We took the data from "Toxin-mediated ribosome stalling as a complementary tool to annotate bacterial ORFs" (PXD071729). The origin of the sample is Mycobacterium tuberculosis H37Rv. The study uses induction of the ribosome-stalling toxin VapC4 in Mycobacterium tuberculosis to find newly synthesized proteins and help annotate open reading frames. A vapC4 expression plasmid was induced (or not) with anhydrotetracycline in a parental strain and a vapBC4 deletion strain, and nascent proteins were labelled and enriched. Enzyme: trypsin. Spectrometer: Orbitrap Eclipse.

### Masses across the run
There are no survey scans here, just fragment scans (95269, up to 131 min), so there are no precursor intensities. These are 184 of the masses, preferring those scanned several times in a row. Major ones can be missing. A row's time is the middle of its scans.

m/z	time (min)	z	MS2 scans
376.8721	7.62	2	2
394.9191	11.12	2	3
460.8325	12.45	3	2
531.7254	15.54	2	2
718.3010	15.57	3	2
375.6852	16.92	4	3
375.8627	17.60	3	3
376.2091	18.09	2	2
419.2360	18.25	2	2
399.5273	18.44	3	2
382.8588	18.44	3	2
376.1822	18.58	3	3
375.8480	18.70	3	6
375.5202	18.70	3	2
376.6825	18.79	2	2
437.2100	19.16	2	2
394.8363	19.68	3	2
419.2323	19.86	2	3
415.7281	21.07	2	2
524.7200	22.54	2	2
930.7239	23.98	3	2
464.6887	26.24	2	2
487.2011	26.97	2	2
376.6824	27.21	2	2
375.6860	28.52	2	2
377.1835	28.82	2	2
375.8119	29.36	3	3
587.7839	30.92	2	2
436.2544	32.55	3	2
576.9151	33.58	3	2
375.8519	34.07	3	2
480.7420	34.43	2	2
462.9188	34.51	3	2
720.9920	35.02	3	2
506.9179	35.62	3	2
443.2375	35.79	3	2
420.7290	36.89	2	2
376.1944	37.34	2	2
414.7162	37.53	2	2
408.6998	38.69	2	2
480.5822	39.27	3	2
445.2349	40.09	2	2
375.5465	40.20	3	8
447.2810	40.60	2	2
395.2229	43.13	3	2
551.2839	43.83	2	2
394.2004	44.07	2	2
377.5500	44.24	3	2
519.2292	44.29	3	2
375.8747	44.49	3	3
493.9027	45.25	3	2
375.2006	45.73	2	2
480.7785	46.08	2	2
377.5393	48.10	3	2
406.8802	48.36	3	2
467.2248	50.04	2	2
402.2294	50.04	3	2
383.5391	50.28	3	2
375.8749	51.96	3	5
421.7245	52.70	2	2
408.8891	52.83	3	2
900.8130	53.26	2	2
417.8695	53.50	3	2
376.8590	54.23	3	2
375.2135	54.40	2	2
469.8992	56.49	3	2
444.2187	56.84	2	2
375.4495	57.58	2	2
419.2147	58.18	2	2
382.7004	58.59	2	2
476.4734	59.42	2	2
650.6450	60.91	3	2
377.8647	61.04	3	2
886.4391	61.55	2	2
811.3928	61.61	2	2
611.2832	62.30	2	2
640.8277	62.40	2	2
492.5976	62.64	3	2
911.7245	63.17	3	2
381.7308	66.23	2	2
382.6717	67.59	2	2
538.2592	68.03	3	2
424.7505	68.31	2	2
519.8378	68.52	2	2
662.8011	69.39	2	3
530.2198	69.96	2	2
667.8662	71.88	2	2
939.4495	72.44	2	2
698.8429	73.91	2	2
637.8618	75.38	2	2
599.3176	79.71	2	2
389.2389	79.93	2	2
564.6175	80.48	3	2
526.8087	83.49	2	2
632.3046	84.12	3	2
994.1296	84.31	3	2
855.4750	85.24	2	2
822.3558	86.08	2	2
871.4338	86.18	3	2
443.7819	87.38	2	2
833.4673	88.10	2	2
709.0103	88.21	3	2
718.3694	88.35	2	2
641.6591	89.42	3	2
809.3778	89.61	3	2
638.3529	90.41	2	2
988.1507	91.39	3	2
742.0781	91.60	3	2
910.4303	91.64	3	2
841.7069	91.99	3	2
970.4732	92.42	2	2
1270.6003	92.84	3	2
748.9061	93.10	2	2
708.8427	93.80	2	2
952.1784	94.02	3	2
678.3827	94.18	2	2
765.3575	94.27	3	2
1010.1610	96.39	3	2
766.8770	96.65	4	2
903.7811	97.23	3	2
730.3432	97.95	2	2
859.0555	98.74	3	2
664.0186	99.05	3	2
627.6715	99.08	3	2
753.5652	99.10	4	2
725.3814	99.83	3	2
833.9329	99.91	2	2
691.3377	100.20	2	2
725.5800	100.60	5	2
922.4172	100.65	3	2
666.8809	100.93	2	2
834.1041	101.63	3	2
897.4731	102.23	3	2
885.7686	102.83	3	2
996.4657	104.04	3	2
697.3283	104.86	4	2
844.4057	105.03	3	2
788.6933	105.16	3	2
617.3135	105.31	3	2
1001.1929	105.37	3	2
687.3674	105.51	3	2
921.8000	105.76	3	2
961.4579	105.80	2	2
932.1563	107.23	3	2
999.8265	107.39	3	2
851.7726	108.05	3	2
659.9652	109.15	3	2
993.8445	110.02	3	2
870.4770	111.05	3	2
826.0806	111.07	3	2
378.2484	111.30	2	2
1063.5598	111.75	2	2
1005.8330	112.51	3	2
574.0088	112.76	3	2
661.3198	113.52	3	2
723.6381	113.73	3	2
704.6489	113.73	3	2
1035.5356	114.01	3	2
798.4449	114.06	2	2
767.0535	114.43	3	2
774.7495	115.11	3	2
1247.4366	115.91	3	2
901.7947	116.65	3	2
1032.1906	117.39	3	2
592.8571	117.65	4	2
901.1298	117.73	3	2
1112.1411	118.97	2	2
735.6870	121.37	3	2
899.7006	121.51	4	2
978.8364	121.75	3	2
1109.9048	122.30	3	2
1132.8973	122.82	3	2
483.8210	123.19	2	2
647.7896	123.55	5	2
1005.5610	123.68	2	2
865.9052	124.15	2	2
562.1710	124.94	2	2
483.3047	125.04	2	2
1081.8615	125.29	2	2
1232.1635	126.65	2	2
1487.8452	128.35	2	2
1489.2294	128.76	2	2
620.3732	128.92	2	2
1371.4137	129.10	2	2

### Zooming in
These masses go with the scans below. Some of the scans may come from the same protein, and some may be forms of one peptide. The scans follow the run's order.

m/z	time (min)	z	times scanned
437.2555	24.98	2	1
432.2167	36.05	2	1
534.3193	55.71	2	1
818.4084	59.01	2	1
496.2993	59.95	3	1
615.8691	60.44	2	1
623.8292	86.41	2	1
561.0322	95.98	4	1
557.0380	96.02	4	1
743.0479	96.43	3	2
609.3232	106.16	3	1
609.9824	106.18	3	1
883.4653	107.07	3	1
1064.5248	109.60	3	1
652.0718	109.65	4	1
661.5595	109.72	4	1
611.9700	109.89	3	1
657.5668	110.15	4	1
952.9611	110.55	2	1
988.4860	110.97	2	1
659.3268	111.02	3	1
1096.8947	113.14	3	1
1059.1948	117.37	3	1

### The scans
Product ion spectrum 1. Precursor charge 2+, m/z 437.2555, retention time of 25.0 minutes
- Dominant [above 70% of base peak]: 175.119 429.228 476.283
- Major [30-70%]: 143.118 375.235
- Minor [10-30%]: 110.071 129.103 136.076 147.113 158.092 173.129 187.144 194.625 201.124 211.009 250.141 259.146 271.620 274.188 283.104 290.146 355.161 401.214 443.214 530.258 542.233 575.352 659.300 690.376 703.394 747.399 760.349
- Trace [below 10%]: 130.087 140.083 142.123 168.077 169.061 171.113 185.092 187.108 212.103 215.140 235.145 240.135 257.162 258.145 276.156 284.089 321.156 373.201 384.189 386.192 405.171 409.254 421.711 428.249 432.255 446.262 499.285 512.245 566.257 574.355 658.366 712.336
Match: GIEKAVEK
Probability: 99%
Protein: Chaperonin GroEL 2 (groEL2, P9WPE7)
Peak identities:
ion	m/z
y1-18	129.103
y1-17	130.087
a2	143.118
y1	147.113
b2	171.113
y2-18	258.145
y2	276.156
b4	428.249
y4-17	429.228
y4	446.262
b5	499.285
y5	574.355
y6	703.394
Probable co-eluting peptide: QGDVTTVR, charge 2, m/z 438.23; its peaks: y1 175.119, y2 274.188, y3 375.235, y4 476.283, y5 575.352, y6 690.376, y7 747.399

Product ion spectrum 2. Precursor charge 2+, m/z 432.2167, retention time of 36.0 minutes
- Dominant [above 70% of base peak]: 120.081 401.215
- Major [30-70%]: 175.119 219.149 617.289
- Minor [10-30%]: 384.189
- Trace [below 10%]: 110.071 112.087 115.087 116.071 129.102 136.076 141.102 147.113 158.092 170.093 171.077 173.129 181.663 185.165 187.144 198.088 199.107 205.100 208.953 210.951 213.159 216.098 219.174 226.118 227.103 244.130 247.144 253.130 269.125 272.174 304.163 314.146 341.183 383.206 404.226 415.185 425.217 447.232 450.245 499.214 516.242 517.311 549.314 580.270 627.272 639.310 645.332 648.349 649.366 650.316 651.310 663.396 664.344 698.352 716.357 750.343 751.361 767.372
Match: FVTDPER
Probability: 99%
Protein: Chaperonin GroEL 2 (groEL2, P9WPE7)
Peak identities:
ion	m/z
R-17 immonium	112.087
F immonium	120.081
y1-17	158.092
y1	175.119
internal PE-28	199.107
a2	219.149
internal PE	227.103
b2	247.144
y2	304.163
y3-18	383.206
y3-17	384.189
y3	401.215
y4-17	499.214
y4	516.242
y5	617.289
y6-18	698.352
y6	716.357

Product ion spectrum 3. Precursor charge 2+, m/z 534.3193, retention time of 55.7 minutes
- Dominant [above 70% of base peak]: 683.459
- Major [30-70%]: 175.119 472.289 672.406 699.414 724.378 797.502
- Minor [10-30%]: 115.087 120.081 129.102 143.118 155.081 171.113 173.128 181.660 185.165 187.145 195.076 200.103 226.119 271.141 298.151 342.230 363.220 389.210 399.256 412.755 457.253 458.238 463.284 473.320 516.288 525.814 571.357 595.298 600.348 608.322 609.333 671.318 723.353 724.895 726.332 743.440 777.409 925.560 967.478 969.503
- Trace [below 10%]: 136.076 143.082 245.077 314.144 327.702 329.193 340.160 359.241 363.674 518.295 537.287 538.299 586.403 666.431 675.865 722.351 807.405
Match: AAGANPLGLKR
Probability: 99%
Protein: Chaperonin GroEL 2 (groEL2, P9WPE7)
Peak identities:
ion	m/z
a2	115.087
b2	143.082
y1	175.119
b3	200.103
b4	271.141
internal AGAN	314.144
internal GANP	340.160
y6^2+	342.230
y7^2+	399.256
y9^2+	463.284
y4	473.320
precursor-17^2+	525.814
y5	586.403
y6-17	666.431
y6	683.459
y7	797.502
y9	925.560

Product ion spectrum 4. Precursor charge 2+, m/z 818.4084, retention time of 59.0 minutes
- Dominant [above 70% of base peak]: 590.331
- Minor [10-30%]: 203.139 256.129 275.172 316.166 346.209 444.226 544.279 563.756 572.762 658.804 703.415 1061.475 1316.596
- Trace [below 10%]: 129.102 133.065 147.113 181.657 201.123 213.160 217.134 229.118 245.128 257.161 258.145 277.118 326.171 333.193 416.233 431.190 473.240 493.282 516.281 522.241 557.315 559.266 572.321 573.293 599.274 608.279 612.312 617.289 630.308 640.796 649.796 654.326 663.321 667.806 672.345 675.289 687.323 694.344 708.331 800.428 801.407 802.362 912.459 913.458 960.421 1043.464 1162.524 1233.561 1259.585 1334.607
Match: KTDDVAGDGTTTATVLA
Probability: 99%
Protein: Chaperonin GroEL 2 (groEL2, P9WPE7)
Peak identities:
ion	m/z
y2	203.139
b11-18^2+	522.241
b5	559.266
b12-18^2+	572.762
b13-18^2+	608.279
b13^2+	617.289
b6	630.308
b14-18^2+	658.804
b14^2+	667.806
b7	687.323
b15-18^2+	708.331
b8	802.362
b10	960.421
b11-18	1043.464
b11	1061.475
b12	1162.524
b13	1233.561
b14-18	1316.596
b14	1334.607

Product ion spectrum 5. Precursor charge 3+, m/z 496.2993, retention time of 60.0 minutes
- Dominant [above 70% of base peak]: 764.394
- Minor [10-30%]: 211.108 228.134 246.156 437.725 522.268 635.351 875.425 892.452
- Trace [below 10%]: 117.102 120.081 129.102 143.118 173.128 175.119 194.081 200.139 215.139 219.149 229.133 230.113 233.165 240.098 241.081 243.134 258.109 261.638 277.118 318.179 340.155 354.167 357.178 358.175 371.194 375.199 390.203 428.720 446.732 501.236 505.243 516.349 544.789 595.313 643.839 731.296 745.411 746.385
Match: AVEKVTETLLKGAK
Probability: 60%
Protein: Chaperonin GroEL 2 (groEL2, P9WPE7), if the peptide is right
Peak identities:
ion	m/z
y1-18	129.102
a2	143.118
y2-18	200.139
y5	516.349
Probable co-eluting peptide: VQELFEAR, charge 2, m/z 496.26; its peaks: y1 175.119, b2 228.134, y2 246.156, b3 357.178, y3 375.199, y4 522.268, y5 635.351, y6 764.394, y7 892.452

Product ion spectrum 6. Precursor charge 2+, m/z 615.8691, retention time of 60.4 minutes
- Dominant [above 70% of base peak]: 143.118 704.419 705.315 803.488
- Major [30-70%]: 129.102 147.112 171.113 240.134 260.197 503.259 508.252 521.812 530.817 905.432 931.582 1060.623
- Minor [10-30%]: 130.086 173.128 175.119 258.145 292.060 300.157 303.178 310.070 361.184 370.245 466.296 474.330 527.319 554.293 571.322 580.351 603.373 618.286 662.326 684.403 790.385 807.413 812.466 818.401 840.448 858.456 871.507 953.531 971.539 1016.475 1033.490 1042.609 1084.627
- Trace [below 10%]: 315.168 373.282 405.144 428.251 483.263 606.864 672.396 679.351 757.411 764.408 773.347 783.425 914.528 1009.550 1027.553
Match: AVEKVTETLLK
Probability: 99%
Protein: Chaperonin GroEL 2 (groEL2, P9WPE7)
Peak identities:
ion	m/z
y1-18	129.102
y1-17	130.086
a2	143.118
y1	147.112
b2	171.113
internal EK-18	240.134
internal EK	258.145
y2	260.197
b3	300.157
y3	373.282
b4	428.251
y8^2+	466.296
y4	474.330
y9-18^2+	521.812
b5	527.319
y9^2+	530.817
y10^2+	580.351
y5	603.373
precursor-18^2+	606.864
y6	704.419
b7	757.411
y7	803.488
b8-18	840.448
b8	858.456
y8	931.582
b9-18	953.531
b9	971.539
y9-18	1042.609
y9	1060.623
b10	1084.627
Probable co-eluting peptide: KQISNLQQSISDAEQR, charge 3, m/z 615.65; its peaks: y1 175.119, y2 303.178, b3 370.245, y4 503.259, b5 571.322, y5 618.286, b6 684.403, y6 705.315, b7 812.466, y7 818.401, y8 905.432, b9 1027.553, y9 1033.490

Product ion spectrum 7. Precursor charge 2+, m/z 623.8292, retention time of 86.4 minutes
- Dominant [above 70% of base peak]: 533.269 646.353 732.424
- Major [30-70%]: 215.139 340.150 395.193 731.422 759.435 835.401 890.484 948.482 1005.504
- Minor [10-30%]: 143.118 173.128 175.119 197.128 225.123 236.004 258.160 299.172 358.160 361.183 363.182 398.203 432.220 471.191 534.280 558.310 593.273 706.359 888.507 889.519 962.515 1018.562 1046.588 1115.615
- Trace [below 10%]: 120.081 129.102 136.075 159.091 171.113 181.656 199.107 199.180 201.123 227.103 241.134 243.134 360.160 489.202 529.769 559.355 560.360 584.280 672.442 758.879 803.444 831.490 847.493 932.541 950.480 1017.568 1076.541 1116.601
Match: GLQLELTEGMR
Probability: 99%
Protein: Chaperonin GroEL 2 (groEL2, P9WPE7)
Peak identities:
ion	m/z
a2	143.118
b2	171.113
y1	175.119
b3	299.172
y3	363.182
y9-18^2+	529.769
y5	593.273
y6	706.359
y7	835.401
y8	948.482
y9	1076.541

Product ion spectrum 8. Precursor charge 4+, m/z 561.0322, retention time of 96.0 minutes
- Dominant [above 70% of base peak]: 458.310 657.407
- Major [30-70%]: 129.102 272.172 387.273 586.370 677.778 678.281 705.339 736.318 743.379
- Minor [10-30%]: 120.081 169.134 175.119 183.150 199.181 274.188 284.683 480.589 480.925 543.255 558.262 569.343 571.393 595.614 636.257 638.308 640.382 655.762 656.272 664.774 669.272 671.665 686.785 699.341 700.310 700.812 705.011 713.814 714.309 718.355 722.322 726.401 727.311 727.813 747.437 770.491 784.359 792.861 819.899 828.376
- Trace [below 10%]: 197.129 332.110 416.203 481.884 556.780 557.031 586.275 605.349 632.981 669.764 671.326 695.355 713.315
Match: KTDDVAGDGTTTATVLAQALVR + a calcium ion in place of two protons (+37.947 Da) (site open)
Probability: 40%
Protein: Chaperonin GroEL 2 (groEL2, P9WPE7), if the peptide is right
Peak identities:
ion	m/z
y1	175.119
y2	274.188
internal TDD	332.110
y3	387.273
y4	458.310
precursor-17^4+	556.780
precursor-17^4+ isotope	557.031
y5-17	569.343
y5	586.370
b13^2+	636.257
y6-17	640.382
y6	657.407
b14-18^2+	677.778
b14-18^2+ isotope	678.281
b14^2+	686.785
b15-18^2+	727.311
b15-18^2+ isotope	727.813
b15^2+	736.318
y7	770.491
b16^2+	792.861
b17^2+	828.376

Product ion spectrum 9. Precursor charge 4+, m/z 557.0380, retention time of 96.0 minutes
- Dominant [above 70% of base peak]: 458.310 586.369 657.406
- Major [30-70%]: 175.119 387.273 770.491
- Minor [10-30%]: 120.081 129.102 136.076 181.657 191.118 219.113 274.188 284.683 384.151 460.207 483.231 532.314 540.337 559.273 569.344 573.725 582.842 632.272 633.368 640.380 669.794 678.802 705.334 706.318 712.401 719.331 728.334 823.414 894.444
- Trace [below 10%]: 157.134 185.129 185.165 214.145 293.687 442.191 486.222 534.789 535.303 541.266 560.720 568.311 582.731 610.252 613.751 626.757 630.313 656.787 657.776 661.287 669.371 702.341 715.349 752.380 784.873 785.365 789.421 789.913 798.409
Match: not identified

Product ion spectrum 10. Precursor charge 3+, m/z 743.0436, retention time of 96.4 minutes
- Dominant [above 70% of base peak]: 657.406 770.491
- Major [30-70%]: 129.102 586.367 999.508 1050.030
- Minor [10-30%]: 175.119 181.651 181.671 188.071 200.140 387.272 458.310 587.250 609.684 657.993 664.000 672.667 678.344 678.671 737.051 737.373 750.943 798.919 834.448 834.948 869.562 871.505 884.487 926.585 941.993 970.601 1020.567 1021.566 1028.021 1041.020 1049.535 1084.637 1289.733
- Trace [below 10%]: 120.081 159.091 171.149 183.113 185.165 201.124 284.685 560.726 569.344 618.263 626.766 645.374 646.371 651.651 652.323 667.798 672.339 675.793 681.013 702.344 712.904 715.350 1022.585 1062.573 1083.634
Match: KTDDVAGDGTTTATVLAQALVR and an aluminium ion in place of three protons (+23.958 Da), position not fixed by the fragments
Probability: 90%
Protein: Chaperonin GroEL 2 (groEL2, P9WPE7)
Peak identities:
ion	m/z
y1	175.119
internal TV-18	183.113
internal TV	201.124
y3	387.272
y4	458.310
y5-17	569.344
y5	586.367
y6	657.406
precursor-18^3+	737.051
precursor-17^3+	737.373
y7	770.491
y8	869.562
y19^2+	941.993
y9	970.601
y20^2+	999.508
y21-18^2+	1041.020
y21^2+	1050.030

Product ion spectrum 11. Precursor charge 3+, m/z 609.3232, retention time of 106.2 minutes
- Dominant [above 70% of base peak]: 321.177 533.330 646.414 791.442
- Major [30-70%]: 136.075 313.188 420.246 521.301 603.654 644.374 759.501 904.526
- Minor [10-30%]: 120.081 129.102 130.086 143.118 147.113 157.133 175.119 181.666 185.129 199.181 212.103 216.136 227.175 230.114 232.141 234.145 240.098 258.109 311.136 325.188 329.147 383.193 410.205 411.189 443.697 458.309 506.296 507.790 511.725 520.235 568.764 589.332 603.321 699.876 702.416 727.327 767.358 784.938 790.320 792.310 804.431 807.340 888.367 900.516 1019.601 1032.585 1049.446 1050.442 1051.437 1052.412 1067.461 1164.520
Match: QEAVLEDPYILLVSSK, carrying a sodium ion in place of a proton (+21.982 Da) at an undetermined site
Probability: 90%
Protein: Chaperonin GroEL 2 (groEL2, P9WPE7)
Peak identities:
ion	m/z
y1-18	129.102
y1-17	130.086
Y immonium	136.075
y1	147.113
internal IL-28	199.181
y2-18	216.136
internal IL	227.175
a2	230.114
y2	234.145
b2-18	240.098
b2	258.109
b3-18	311.136
y3	321.177
b3	329.147
b4-18	410.205
b4-17	411.189
y4	420.246
y5	533.330
precursor-18^3+	603.321
precursor-17^3+	603.654
y6	646.414
y12^2+	699.876
y7	759.501
y14^2+	784.938
b7-17	790.320
b7	807.340
y9	1019.601
b9-18	1049.446
b9-17	1050.442
b9-17 isotope	1051.437
b9	1067.461

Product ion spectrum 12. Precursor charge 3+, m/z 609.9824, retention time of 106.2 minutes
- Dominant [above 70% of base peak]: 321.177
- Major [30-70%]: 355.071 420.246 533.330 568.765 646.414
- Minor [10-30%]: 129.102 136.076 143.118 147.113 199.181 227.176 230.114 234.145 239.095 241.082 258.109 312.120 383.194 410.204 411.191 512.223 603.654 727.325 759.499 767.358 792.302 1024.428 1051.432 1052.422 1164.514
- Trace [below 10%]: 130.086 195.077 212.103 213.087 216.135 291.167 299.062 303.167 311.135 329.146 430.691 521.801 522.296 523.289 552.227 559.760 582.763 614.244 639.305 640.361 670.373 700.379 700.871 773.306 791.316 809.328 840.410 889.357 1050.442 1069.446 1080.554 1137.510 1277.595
Relative to scan 11, this peptide measures about 1.98 Da heavier. Recurring here: scan 11's b3, y1, y2, y3, y4, y5, y6 and y7. Shifted by that mass, divided by the ion's charge: scan 11's b7 to 809.328, b9 to 1069.446, y12^2+ to 700.871.
Match: QEAVLEDPYILLVSSK with an aluminium ion in place of three protons (+23.958 Da) (unlocalised)
Probability: 90%
Protein: Chaperonin GroEL 2 (groEL2, P9WPE7)
Peak identities:
ion	m/z
y1-18	129.102
y1-17	130.086
Y immonium	136.076
y1	147.113
internal IL-28	199.181
y2-18	216.135
internal IL	227.176
a2	230.114
y2	234.145
b2-17	241.082
b2	258.109
y3-18	303.167
b3-18	311.135
b3-17	312.120
y3	321.177
b3	329.146
b4-18	410.204
b4-17	411.191
y4	420.246
b5-18	523.289
y5	533.330
y6	646.414
y12^2+	700.871
y7	759.499
b7-18	791.316
b7-17	792.302
b7	809.328
b8-17	889.357
b9-18	1051.432
b9-17	1052.422
b9	1069.446
b10-18	1164.514
b11-18	1277.595

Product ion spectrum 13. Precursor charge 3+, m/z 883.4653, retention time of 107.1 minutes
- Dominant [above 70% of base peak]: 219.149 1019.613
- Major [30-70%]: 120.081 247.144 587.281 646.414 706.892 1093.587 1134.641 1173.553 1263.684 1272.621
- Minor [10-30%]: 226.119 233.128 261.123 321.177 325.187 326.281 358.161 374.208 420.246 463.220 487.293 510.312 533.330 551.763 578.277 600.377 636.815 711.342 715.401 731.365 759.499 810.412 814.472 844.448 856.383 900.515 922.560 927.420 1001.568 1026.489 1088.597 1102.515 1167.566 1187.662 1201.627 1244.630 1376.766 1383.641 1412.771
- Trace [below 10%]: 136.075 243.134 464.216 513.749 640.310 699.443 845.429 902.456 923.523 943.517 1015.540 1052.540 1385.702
Relative to scan 12, this peptide measures about 820.45 Da heavier. Recurring here: that scan's y3, y4, y5, y6 and y7.
Match: FVTDPERQEAVLEDPYILLVSSK
Probability: 99%
Protein: Chaperonin GroEL 2 (groEL2, P9WPE7)
Peak identities:
ion	m/z
F immonium	120.081
Y immonium	136.075
a2	219.149
internal PY-28	233.128
internal LE	243.134
b2	247.144
internal PY	261.123
y3	321.177
internal LED	358.161
internal PYI	374.208
y4	420.246
b4	463.220
internal PYIL	487.293
y9^2+	510.312
y5	533.330
b9^2+	551.763
b10-18^2+	578.277
b10^2+	587.281
internal PYILL	600.377
b11^2+	636.815
internal PERQE	640.310
y6	646.414
internal PYILLV	699.443
internal PERQEA	711.342
y7	759.499
y8	922.560
y9	1019.613
y19^2+	1093.587
b9	1102.515
y10	1134.641
b10	1173.553
y21^2+	1201.627
a11	1244.630
y11	1263.684
b11	1272.621
y12	1376.766
b12	1385.702

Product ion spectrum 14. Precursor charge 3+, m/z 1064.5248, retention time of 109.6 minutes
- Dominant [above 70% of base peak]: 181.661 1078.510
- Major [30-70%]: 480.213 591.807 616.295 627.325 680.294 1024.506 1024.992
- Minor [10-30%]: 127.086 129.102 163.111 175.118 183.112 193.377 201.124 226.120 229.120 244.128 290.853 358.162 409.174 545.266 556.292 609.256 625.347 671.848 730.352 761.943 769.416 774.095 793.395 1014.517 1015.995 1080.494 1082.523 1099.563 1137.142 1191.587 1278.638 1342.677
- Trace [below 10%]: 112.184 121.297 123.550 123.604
Match: EVETKEQIAATAAISAGDQSIGDLIAEAM[Oxidation]DK
Probability: 90%
Protein: Chaperonin GroEL 2 (groEL2, P9WPE7)
Peak identities:
ion	m/z
y1-18	129.102
a2	201.124
b2	229.120
y2-18	244.128
b3	358.162
y3	409.174
y4	480.213
b11-18^2+	591.807
y5	609.256
y6-64	616.295
b12-18^2+	627.325
b13^2+	671.848
y6	680.294
y10-64	1014.517
y10	1078.510
y22^2+	1082.523
b10	1099.563
y11	1191.587
y12	1278.638
b13	1342.677

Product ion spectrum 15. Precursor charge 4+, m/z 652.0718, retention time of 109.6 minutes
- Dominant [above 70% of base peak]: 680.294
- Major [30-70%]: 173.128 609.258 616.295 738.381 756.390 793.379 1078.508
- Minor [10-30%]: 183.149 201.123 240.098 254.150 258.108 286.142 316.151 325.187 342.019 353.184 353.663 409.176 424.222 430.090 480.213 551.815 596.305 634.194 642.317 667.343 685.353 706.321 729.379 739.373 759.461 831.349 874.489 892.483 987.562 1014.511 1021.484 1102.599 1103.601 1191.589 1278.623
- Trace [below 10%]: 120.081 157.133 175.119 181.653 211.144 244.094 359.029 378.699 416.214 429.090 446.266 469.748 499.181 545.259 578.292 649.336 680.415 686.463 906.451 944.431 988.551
Against scan 14, this peptide measures about 586.29 Da lighter. Shared peaks include scan 14's y3, y4, y5, y6, y10, y11 and y12. Shifted by that mass: scan 14's b13 to 756.390 (b8 here).
Match: EQIAATAAISAGDQSIGDLIAEAM[Oxidation]DK
Probability: 99%
Protein: Chaperonin GroEL 2 (groEL2, P9WPE7)
Peak identities:
ion	m/z
internal IS-28	173.128
internal IS	201.123
b2-18	240.098
internal DQ	244.094
b2	258.108
internal IGD	286.142
b3-18	353.184
y3	409.176
y4-64	416.214
b4-18	424.222
y4	480.213
y5-64	545.259
y11^2+	596.305
y5	609.258
y6-64	616.295
b7-18	667.343
y6	680.294
b7	685.353
y7-64	729.379
b8-18	738.381
b8-17	739.373
b8	756.390
y7	793.379
y8	906.451
y10-64	1014.511
y9	1021.484
y10	1078.508
y11	1191.589
y12	1278.623

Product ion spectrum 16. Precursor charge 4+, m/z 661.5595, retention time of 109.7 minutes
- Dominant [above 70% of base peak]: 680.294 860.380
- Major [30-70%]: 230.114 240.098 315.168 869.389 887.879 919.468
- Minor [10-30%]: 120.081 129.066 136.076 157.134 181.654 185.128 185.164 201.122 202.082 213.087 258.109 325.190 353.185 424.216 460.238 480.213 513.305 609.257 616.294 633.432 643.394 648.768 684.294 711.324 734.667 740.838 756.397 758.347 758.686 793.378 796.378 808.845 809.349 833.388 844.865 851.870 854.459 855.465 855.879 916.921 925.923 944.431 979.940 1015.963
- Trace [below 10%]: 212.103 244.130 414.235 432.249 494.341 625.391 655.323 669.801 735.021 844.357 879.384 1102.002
Match: EQIAATAAISAGDQSIGDLIAEAM[Oxidation]DK + a calcium ion in place of two protons (+37.947 Da) (site open)
Probability: 40%
Protein: Chaperonin GroEL 2 (groEL2, P9WPE7), if the peptide is right
Peak identities:
ion	m/z
a2	230.114
b2-18	240.098
y2-18	244.130
b2	258.109
internal AATA	315.168
b3-18	353.185
b4-18	424.216
y4	480.213
y5	609.257
y6-64	616.294
y6	680.294
b8	756.397
y7	793.378
y15^2+	808.845
y15^2+ isotope	809.349
y16^2+	844.357
y17-64^2+	855.879
y17^2+	887.879
y18^2+	944.431
y19^2+	979.940

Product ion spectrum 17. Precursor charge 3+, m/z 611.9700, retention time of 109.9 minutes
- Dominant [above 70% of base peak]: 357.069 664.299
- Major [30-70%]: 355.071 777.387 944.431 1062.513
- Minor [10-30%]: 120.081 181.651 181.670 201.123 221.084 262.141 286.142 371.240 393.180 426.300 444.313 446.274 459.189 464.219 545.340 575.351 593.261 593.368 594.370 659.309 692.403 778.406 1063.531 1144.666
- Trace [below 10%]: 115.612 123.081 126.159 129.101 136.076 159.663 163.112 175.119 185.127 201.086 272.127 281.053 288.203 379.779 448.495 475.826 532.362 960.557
Match: ISAGDQSIGDLIAEAMDK
Probability: 99%
Protein: Chaperonin GroEL 2 (groEL2, P9WPE7)
Peak identities:
ion	m/z
y1-18	129.101
b2	201.123
y2	262.141
internal AEA	272.127
internal IGD	286.142
y3	393.180
y4	464.219
y5	593.261
b7	659.309
y6	664.299
y7	777.387
b10	944.431
y10	1062.513

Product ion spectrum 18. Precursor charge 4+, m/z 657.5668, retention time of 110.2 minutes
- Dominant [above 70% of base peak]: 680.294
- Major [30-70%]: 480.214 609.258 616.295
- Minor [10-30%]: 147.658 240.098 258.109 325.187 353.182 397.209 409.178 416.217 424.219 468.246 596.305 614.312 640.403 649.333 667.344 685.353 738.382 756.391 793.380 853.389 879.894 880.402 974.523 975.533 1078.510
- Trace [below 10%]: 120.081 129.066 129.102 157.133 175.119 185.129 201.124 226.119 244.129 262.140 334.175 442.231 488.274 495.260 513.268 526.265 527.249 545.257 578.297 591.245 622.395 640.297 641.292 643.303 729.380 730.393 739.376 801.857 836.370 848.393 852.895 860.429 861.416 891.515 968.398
Relative to scan 15, the neutral mass is about 21.98 Da heavier. Shared peaks include that scan's b8, y3, y4, y5, y6, y7, y10 and y11^2+.
Match: EQIAATAAISAGDQSIGDLIAEAM[Oxidation]DK plus a sodium ion in place of a proton (+21.982 Da), site not determined
Probability: 90%
Protein: Chaperonin GroEL 2 (groEL2, P9WPE7)
Peak identities:
ion	m/z
internal AG	129.066
y1-18	129.102
internal IA-28	157.133
internal IA	185.129
internal IS	201.124
b2-18	240.098
y2-18	244.129
b2	258.109
y2	262.140
b3-18	353.182
y3	409.178
y4-64	416.217
b4-18	424.219
b4	442.231
y4	480.214
b5-18	495.260
b5	513.268
y5-64	545.257
y5-18	591.245
y11^2+	596.305
y5	609.258
b6	614.312
y6-64	616.295
b7-18	667.344
y6	680.294
b7	685.353
y7-64	729.380
b8-18	738.382
b8	756.391
y7	793.380
y17^2+	879.894
y17^2+ isotope	880.402
y10	1078.510

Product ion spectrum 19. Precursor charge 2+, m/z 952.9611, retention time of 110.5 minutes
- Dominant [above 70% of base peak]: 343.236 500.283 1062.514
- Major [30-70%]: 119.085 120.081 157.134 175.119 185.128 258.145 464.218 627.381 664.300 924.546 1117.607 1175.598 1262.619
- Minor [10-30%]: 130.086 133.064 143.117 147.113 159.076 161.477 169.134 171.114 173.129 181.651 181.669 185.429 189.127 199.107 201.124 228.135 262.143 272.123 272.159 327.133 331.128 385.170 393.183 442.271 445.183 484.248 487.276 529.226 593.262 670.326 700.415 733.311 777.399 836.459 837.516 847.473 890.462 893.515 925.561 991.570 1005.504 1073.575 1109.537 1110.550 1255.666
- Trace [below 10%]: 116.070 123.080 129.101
Compared with scan 17, this peptide measures about 71.02 Da heavier. Shared peaks include scan 17's y2, y3, y4, y5, y6 and y10.
Match: AISAGDQSIGDLIAEAMDK
Probability: 90%
Protein: Chaperonin GroEL 2 (groEL2, P9WPE7)
Peak identities:
ion	m/z
y1-18	129.101
y1-17	130.086
y1	147.113
a2	157.134
b2	185.128
internal SIG	258.145
y2	262.143
internal AEA	272.123
b3	272.159
internal DQS	331.128
y3	393.183
y4	464.218
y5	593.262
y6	664.300
y8	890.462
y9	1005.504
y10	1062.514
b12-18	1110.550
y11	1175.598
y12	1262.619

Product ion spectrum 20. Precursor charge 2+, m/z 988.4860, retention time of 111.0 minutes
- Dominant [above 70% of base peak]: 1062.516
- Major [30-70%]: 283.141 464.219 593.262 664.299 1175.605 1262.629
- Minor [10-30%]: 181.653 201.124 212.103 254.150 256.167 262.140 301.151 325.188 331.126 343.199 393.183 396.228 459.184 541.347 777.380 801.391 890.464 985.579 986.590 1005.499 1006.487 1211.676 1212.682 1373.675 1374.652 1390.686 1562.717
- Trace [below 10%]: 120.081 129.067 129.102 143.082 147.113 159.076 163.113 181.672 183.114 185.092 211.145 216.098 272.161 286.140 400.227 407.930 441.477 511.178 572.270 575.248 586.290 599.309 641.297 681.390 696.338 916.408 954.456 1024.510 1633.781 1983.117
Against scan 19, this peptide measures about 71.05 Da heavier. The peaks in common include scan 19's y4, y5, y6, y8, y9, y10, y11 and y12.
Match: AAISAGDQSIGDLIAEAMDK
Probability: 99%
Protein: Chaperonin GroEL 2 (groEL2, P9WPE7)
Peak identities:
ion	m/z
internal AG	129.067
y1-18	129.102
b2	143.082
y1	147.113
internal SA	159.076
internal IS-18	183.114
internal IS	201.124
internal QS	216.098
internal AIS-18	254.150
b3	256.167
y2	262.140
internal AIS	272.161
internal IGD	286.140
b4-18	325.188
internal DQS	331.126
b4	343.199
y3	393.183
b5-18	396.228
y4	464.219
y5-18	575.248
b7	586.290
y5	593.262
y6	664.299
b8-18	696.338
y7	777.380
y8	890.464
b11-17	954.456
y9	1005.499
y10	1062.516
y11	1175.605
y12	1262.629
y13-17	1373.675
y13	1390.686
y15	1562.717
y16	1633.781

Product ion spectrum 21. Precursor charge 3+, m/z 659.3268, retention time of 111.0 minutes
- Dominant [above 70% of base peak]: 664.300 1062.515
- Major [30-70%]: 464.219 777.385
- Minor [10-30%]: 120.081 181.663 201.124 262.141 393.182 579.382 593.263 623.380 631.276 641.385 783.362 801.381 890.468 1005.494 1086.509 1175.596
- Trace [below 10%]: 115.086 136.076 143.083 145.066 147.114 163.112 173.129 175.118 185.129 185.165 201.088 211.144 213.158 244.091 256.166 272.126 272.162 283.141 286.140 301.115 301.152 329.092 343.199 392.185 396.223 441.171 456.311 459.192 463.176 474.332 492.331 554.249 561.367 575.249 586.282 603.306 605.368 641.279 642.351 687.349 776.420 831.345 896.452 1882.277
The same neutral mass as scan 20, at another charge and at about the same time. Recurring here: scan 20's y4, y5, y6, y7, y8, y9, y10 and y11.
Match: AAISAGDQSIGDLIAEAMDK
Probability: 99%
Protein: Chaperonin GroEL 2 (groEL2, P9WPE7)
Peak identities:
ion	m/z
a2	115.086
b2	143.083
y1	147.114
internal IS-28	173.129
internal AI	185.129
internal AE	201.088
internal IS	201.124
b3	256.166
y2	262.141
internal AEA	272.126
internal AIS	272.162
internal IGD	286.140
internal GDQ	301.115
b4	343.199
y3	393.182
b5-18	396.223
y4	464.219
y5-18	575.249
b7	586.282
y5	593.263
y6	664.300
y7	777.385
b9-18	783.362
b9	801.381
y8	890.468
b10-18	896.452
y9	1005.494
y10	1062.515
b12	1086.509
y11	1175.596

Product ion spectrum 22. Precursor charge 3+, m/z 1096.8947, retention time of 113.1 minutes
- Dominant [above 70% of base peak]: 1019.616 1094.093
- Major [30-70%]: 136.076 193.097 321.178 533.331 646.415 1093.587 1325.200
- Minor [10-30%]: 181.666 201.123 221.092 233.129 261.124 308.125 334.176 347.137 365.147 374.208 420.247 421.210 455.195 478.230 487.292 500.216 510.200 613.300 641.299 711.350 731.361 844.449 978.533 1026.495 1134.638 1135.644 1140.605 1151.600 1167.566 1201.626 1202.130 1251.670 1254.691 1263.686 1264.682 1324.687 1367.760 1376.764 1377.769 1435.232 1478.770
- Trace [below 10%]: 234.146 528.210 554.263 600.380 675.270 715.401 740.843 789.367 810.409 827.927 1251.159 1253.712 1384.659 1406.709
Relative to scan 13, the neutral mass is about 640.29 Da heavier. Shared peaks include that scan's y5, y6, y9, y10, y11, y12, y19^2+ and y21^2+.
Match: GYISGYFVTDPERQEAVLEDPYILLVSSK
Probability: 99%
Protein: Chaperonin GroEL 2 (groEL2, P9WPE7)
Peak identities:
ion	m/z
Y immonium	136.076
a2	193.097
internal IS	201.123
b2	221.092
internal PY-28	233.129
y2	234.146
internal PY	261.124
internal SGY	308.125
y3	321.178
b3	334.176
internal PYI	374.208
y4	420.247
b4	421.210
internal SGYF	455.195
b5	478.230
internal PYIL	487.292
y5	533.331
internal PYILL	600.380
a6	613.300
b6	641.299
y6	646.415
y9	1019.616
y19^2+	1093.587
y19^2+ isotope	1094.093
y10	1134.638
y10 isotope	1135.644
y21^2+	1201.626
y21^2+ isotope	1202.130
y22^2+	1251.159
y22^2+ isotope	1251.670
y11	1263.686
y11 isotope	1264.682
y23^2+	1324.687
y23^2+ isotope	1325.200
y12	1376.764
b25^2+	1435.232

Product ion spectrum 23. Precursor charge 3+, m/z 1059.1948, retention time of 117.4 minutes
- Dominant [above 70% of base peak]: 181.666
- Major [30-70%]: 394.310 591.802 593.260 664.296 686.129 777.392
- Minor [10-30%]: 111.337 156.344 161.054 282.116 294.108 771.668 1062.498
Compared with scan 14, this peptide measures about 15.99 Da lighter. Moved by the same mass: scan 14's y5 to 593.260, y6 to 664.296, y10 to 1062.498.
Match: EVETKEQIAATAAISAGDQSIGDLIAEAMDK
Probability: 60%
Protein: Chaperonin GroEL 2 (groEL2, P9WPE7), if the peptide is right
Peak identities:
ion	m/z
b11-18^2+	591.802
y5	593.260
y6	664.296
y7	777.392
y10	1062.498

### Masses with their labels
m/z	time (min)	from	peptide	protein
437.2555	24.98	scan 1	GIEKAVEK	groEL2
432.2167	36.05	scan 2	FVTDPER	groEL2
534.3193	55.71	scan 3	AAGANPLGLKR	groEL2
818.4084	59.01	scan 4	KTDDVAGDGTTTATVLA	groEL2
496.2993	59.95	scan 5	AVEKVTETLLKGAK (uncertain)	groEL2, if the peptide is right
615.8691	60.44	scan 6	AVEKVTETLLK	groEL2
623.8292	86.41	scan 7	GLQLELTEGMR	groEL2
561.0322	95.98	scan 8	KTDDVAGDGTTTATVLAQALVR, carrying a calcium ion in place of two protons (+37.947 Da) at an undetermined site (only a guess)	groEL2, if the peptide is right
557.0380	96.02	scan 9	unknown	-
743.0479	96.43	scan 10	KTDDVAGDGTTTATVLAQALVR, carrying an aluminium ion in place of three protons (+23.958 Da) at an undetermined site	groEL2
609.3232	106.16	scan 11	QEAVLEDPYILLVSSK plus a sodium ion in place of a proton (+21.982 Da), site not determined	groEL2
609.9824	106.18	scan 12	QEAVLEDPYILLVSSK plus an aluminium ion in place of three protons (+23.958 Da), site not determined	groEL2
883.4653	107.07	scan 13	FVTDPERQEAVLEDPYILLVSSK	groEL2
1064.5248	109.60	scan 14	EVETKEQIAATAAISAGDQSIGDLIAEAM[Oxidation]DK	groEL2
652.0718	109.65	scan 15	EQIAATAAISAGDQSIGDLIAEAM[Oxidation]DK	groEL2
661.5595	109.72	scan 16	EQIAATAAISAGDQSIGDLIAEAM[Oxidation]DK with a calcium ion in place of two protons (+37.947 Da) (unlocalised) (only a guess)	groEL2, if the peptide is right
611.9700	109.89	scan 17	ISAGDQSIGDLIAEAMDK	groEL2
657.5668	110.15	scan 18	EQIAATAAISAGDQSIGDLIAEAM[Oxidation]DK with a sodium ion in place of a proton (+21.982 Da) (unlocalised)	groEL2
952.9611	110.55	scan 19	AISAGDQSIGDLIAEAMDK	groEL2
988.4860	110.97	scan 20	AAISAGDQSIGDLIAEAMDK	groEL2
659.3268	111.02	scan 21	AAISAGDQSIGDLIAEAMDK	groEL2
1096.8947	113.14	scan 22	GYISGYFVTDPERQEAVLEDPYILLVSSK	groEL2
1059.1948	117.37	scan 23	EVETKEQIAATAAISAGDQSIGDLIAEAMDK (uncertain)	groEL2, if the peptide is right

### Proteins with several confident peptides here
- Scans 1, 2, 3, 4, 6, 7, 10, 11, 12, 13, 14, 15, 17, 18, 19, 20, 21 and 22: 15 peptides of Chaperonin GroEL 2 (groEL2, P9WPE7). These scans cover residues 79-100, 107-132, 136-166, 182-192 and 196-224 of its 540 residues. Scans 5, 8, 16 and 23 may belong here too.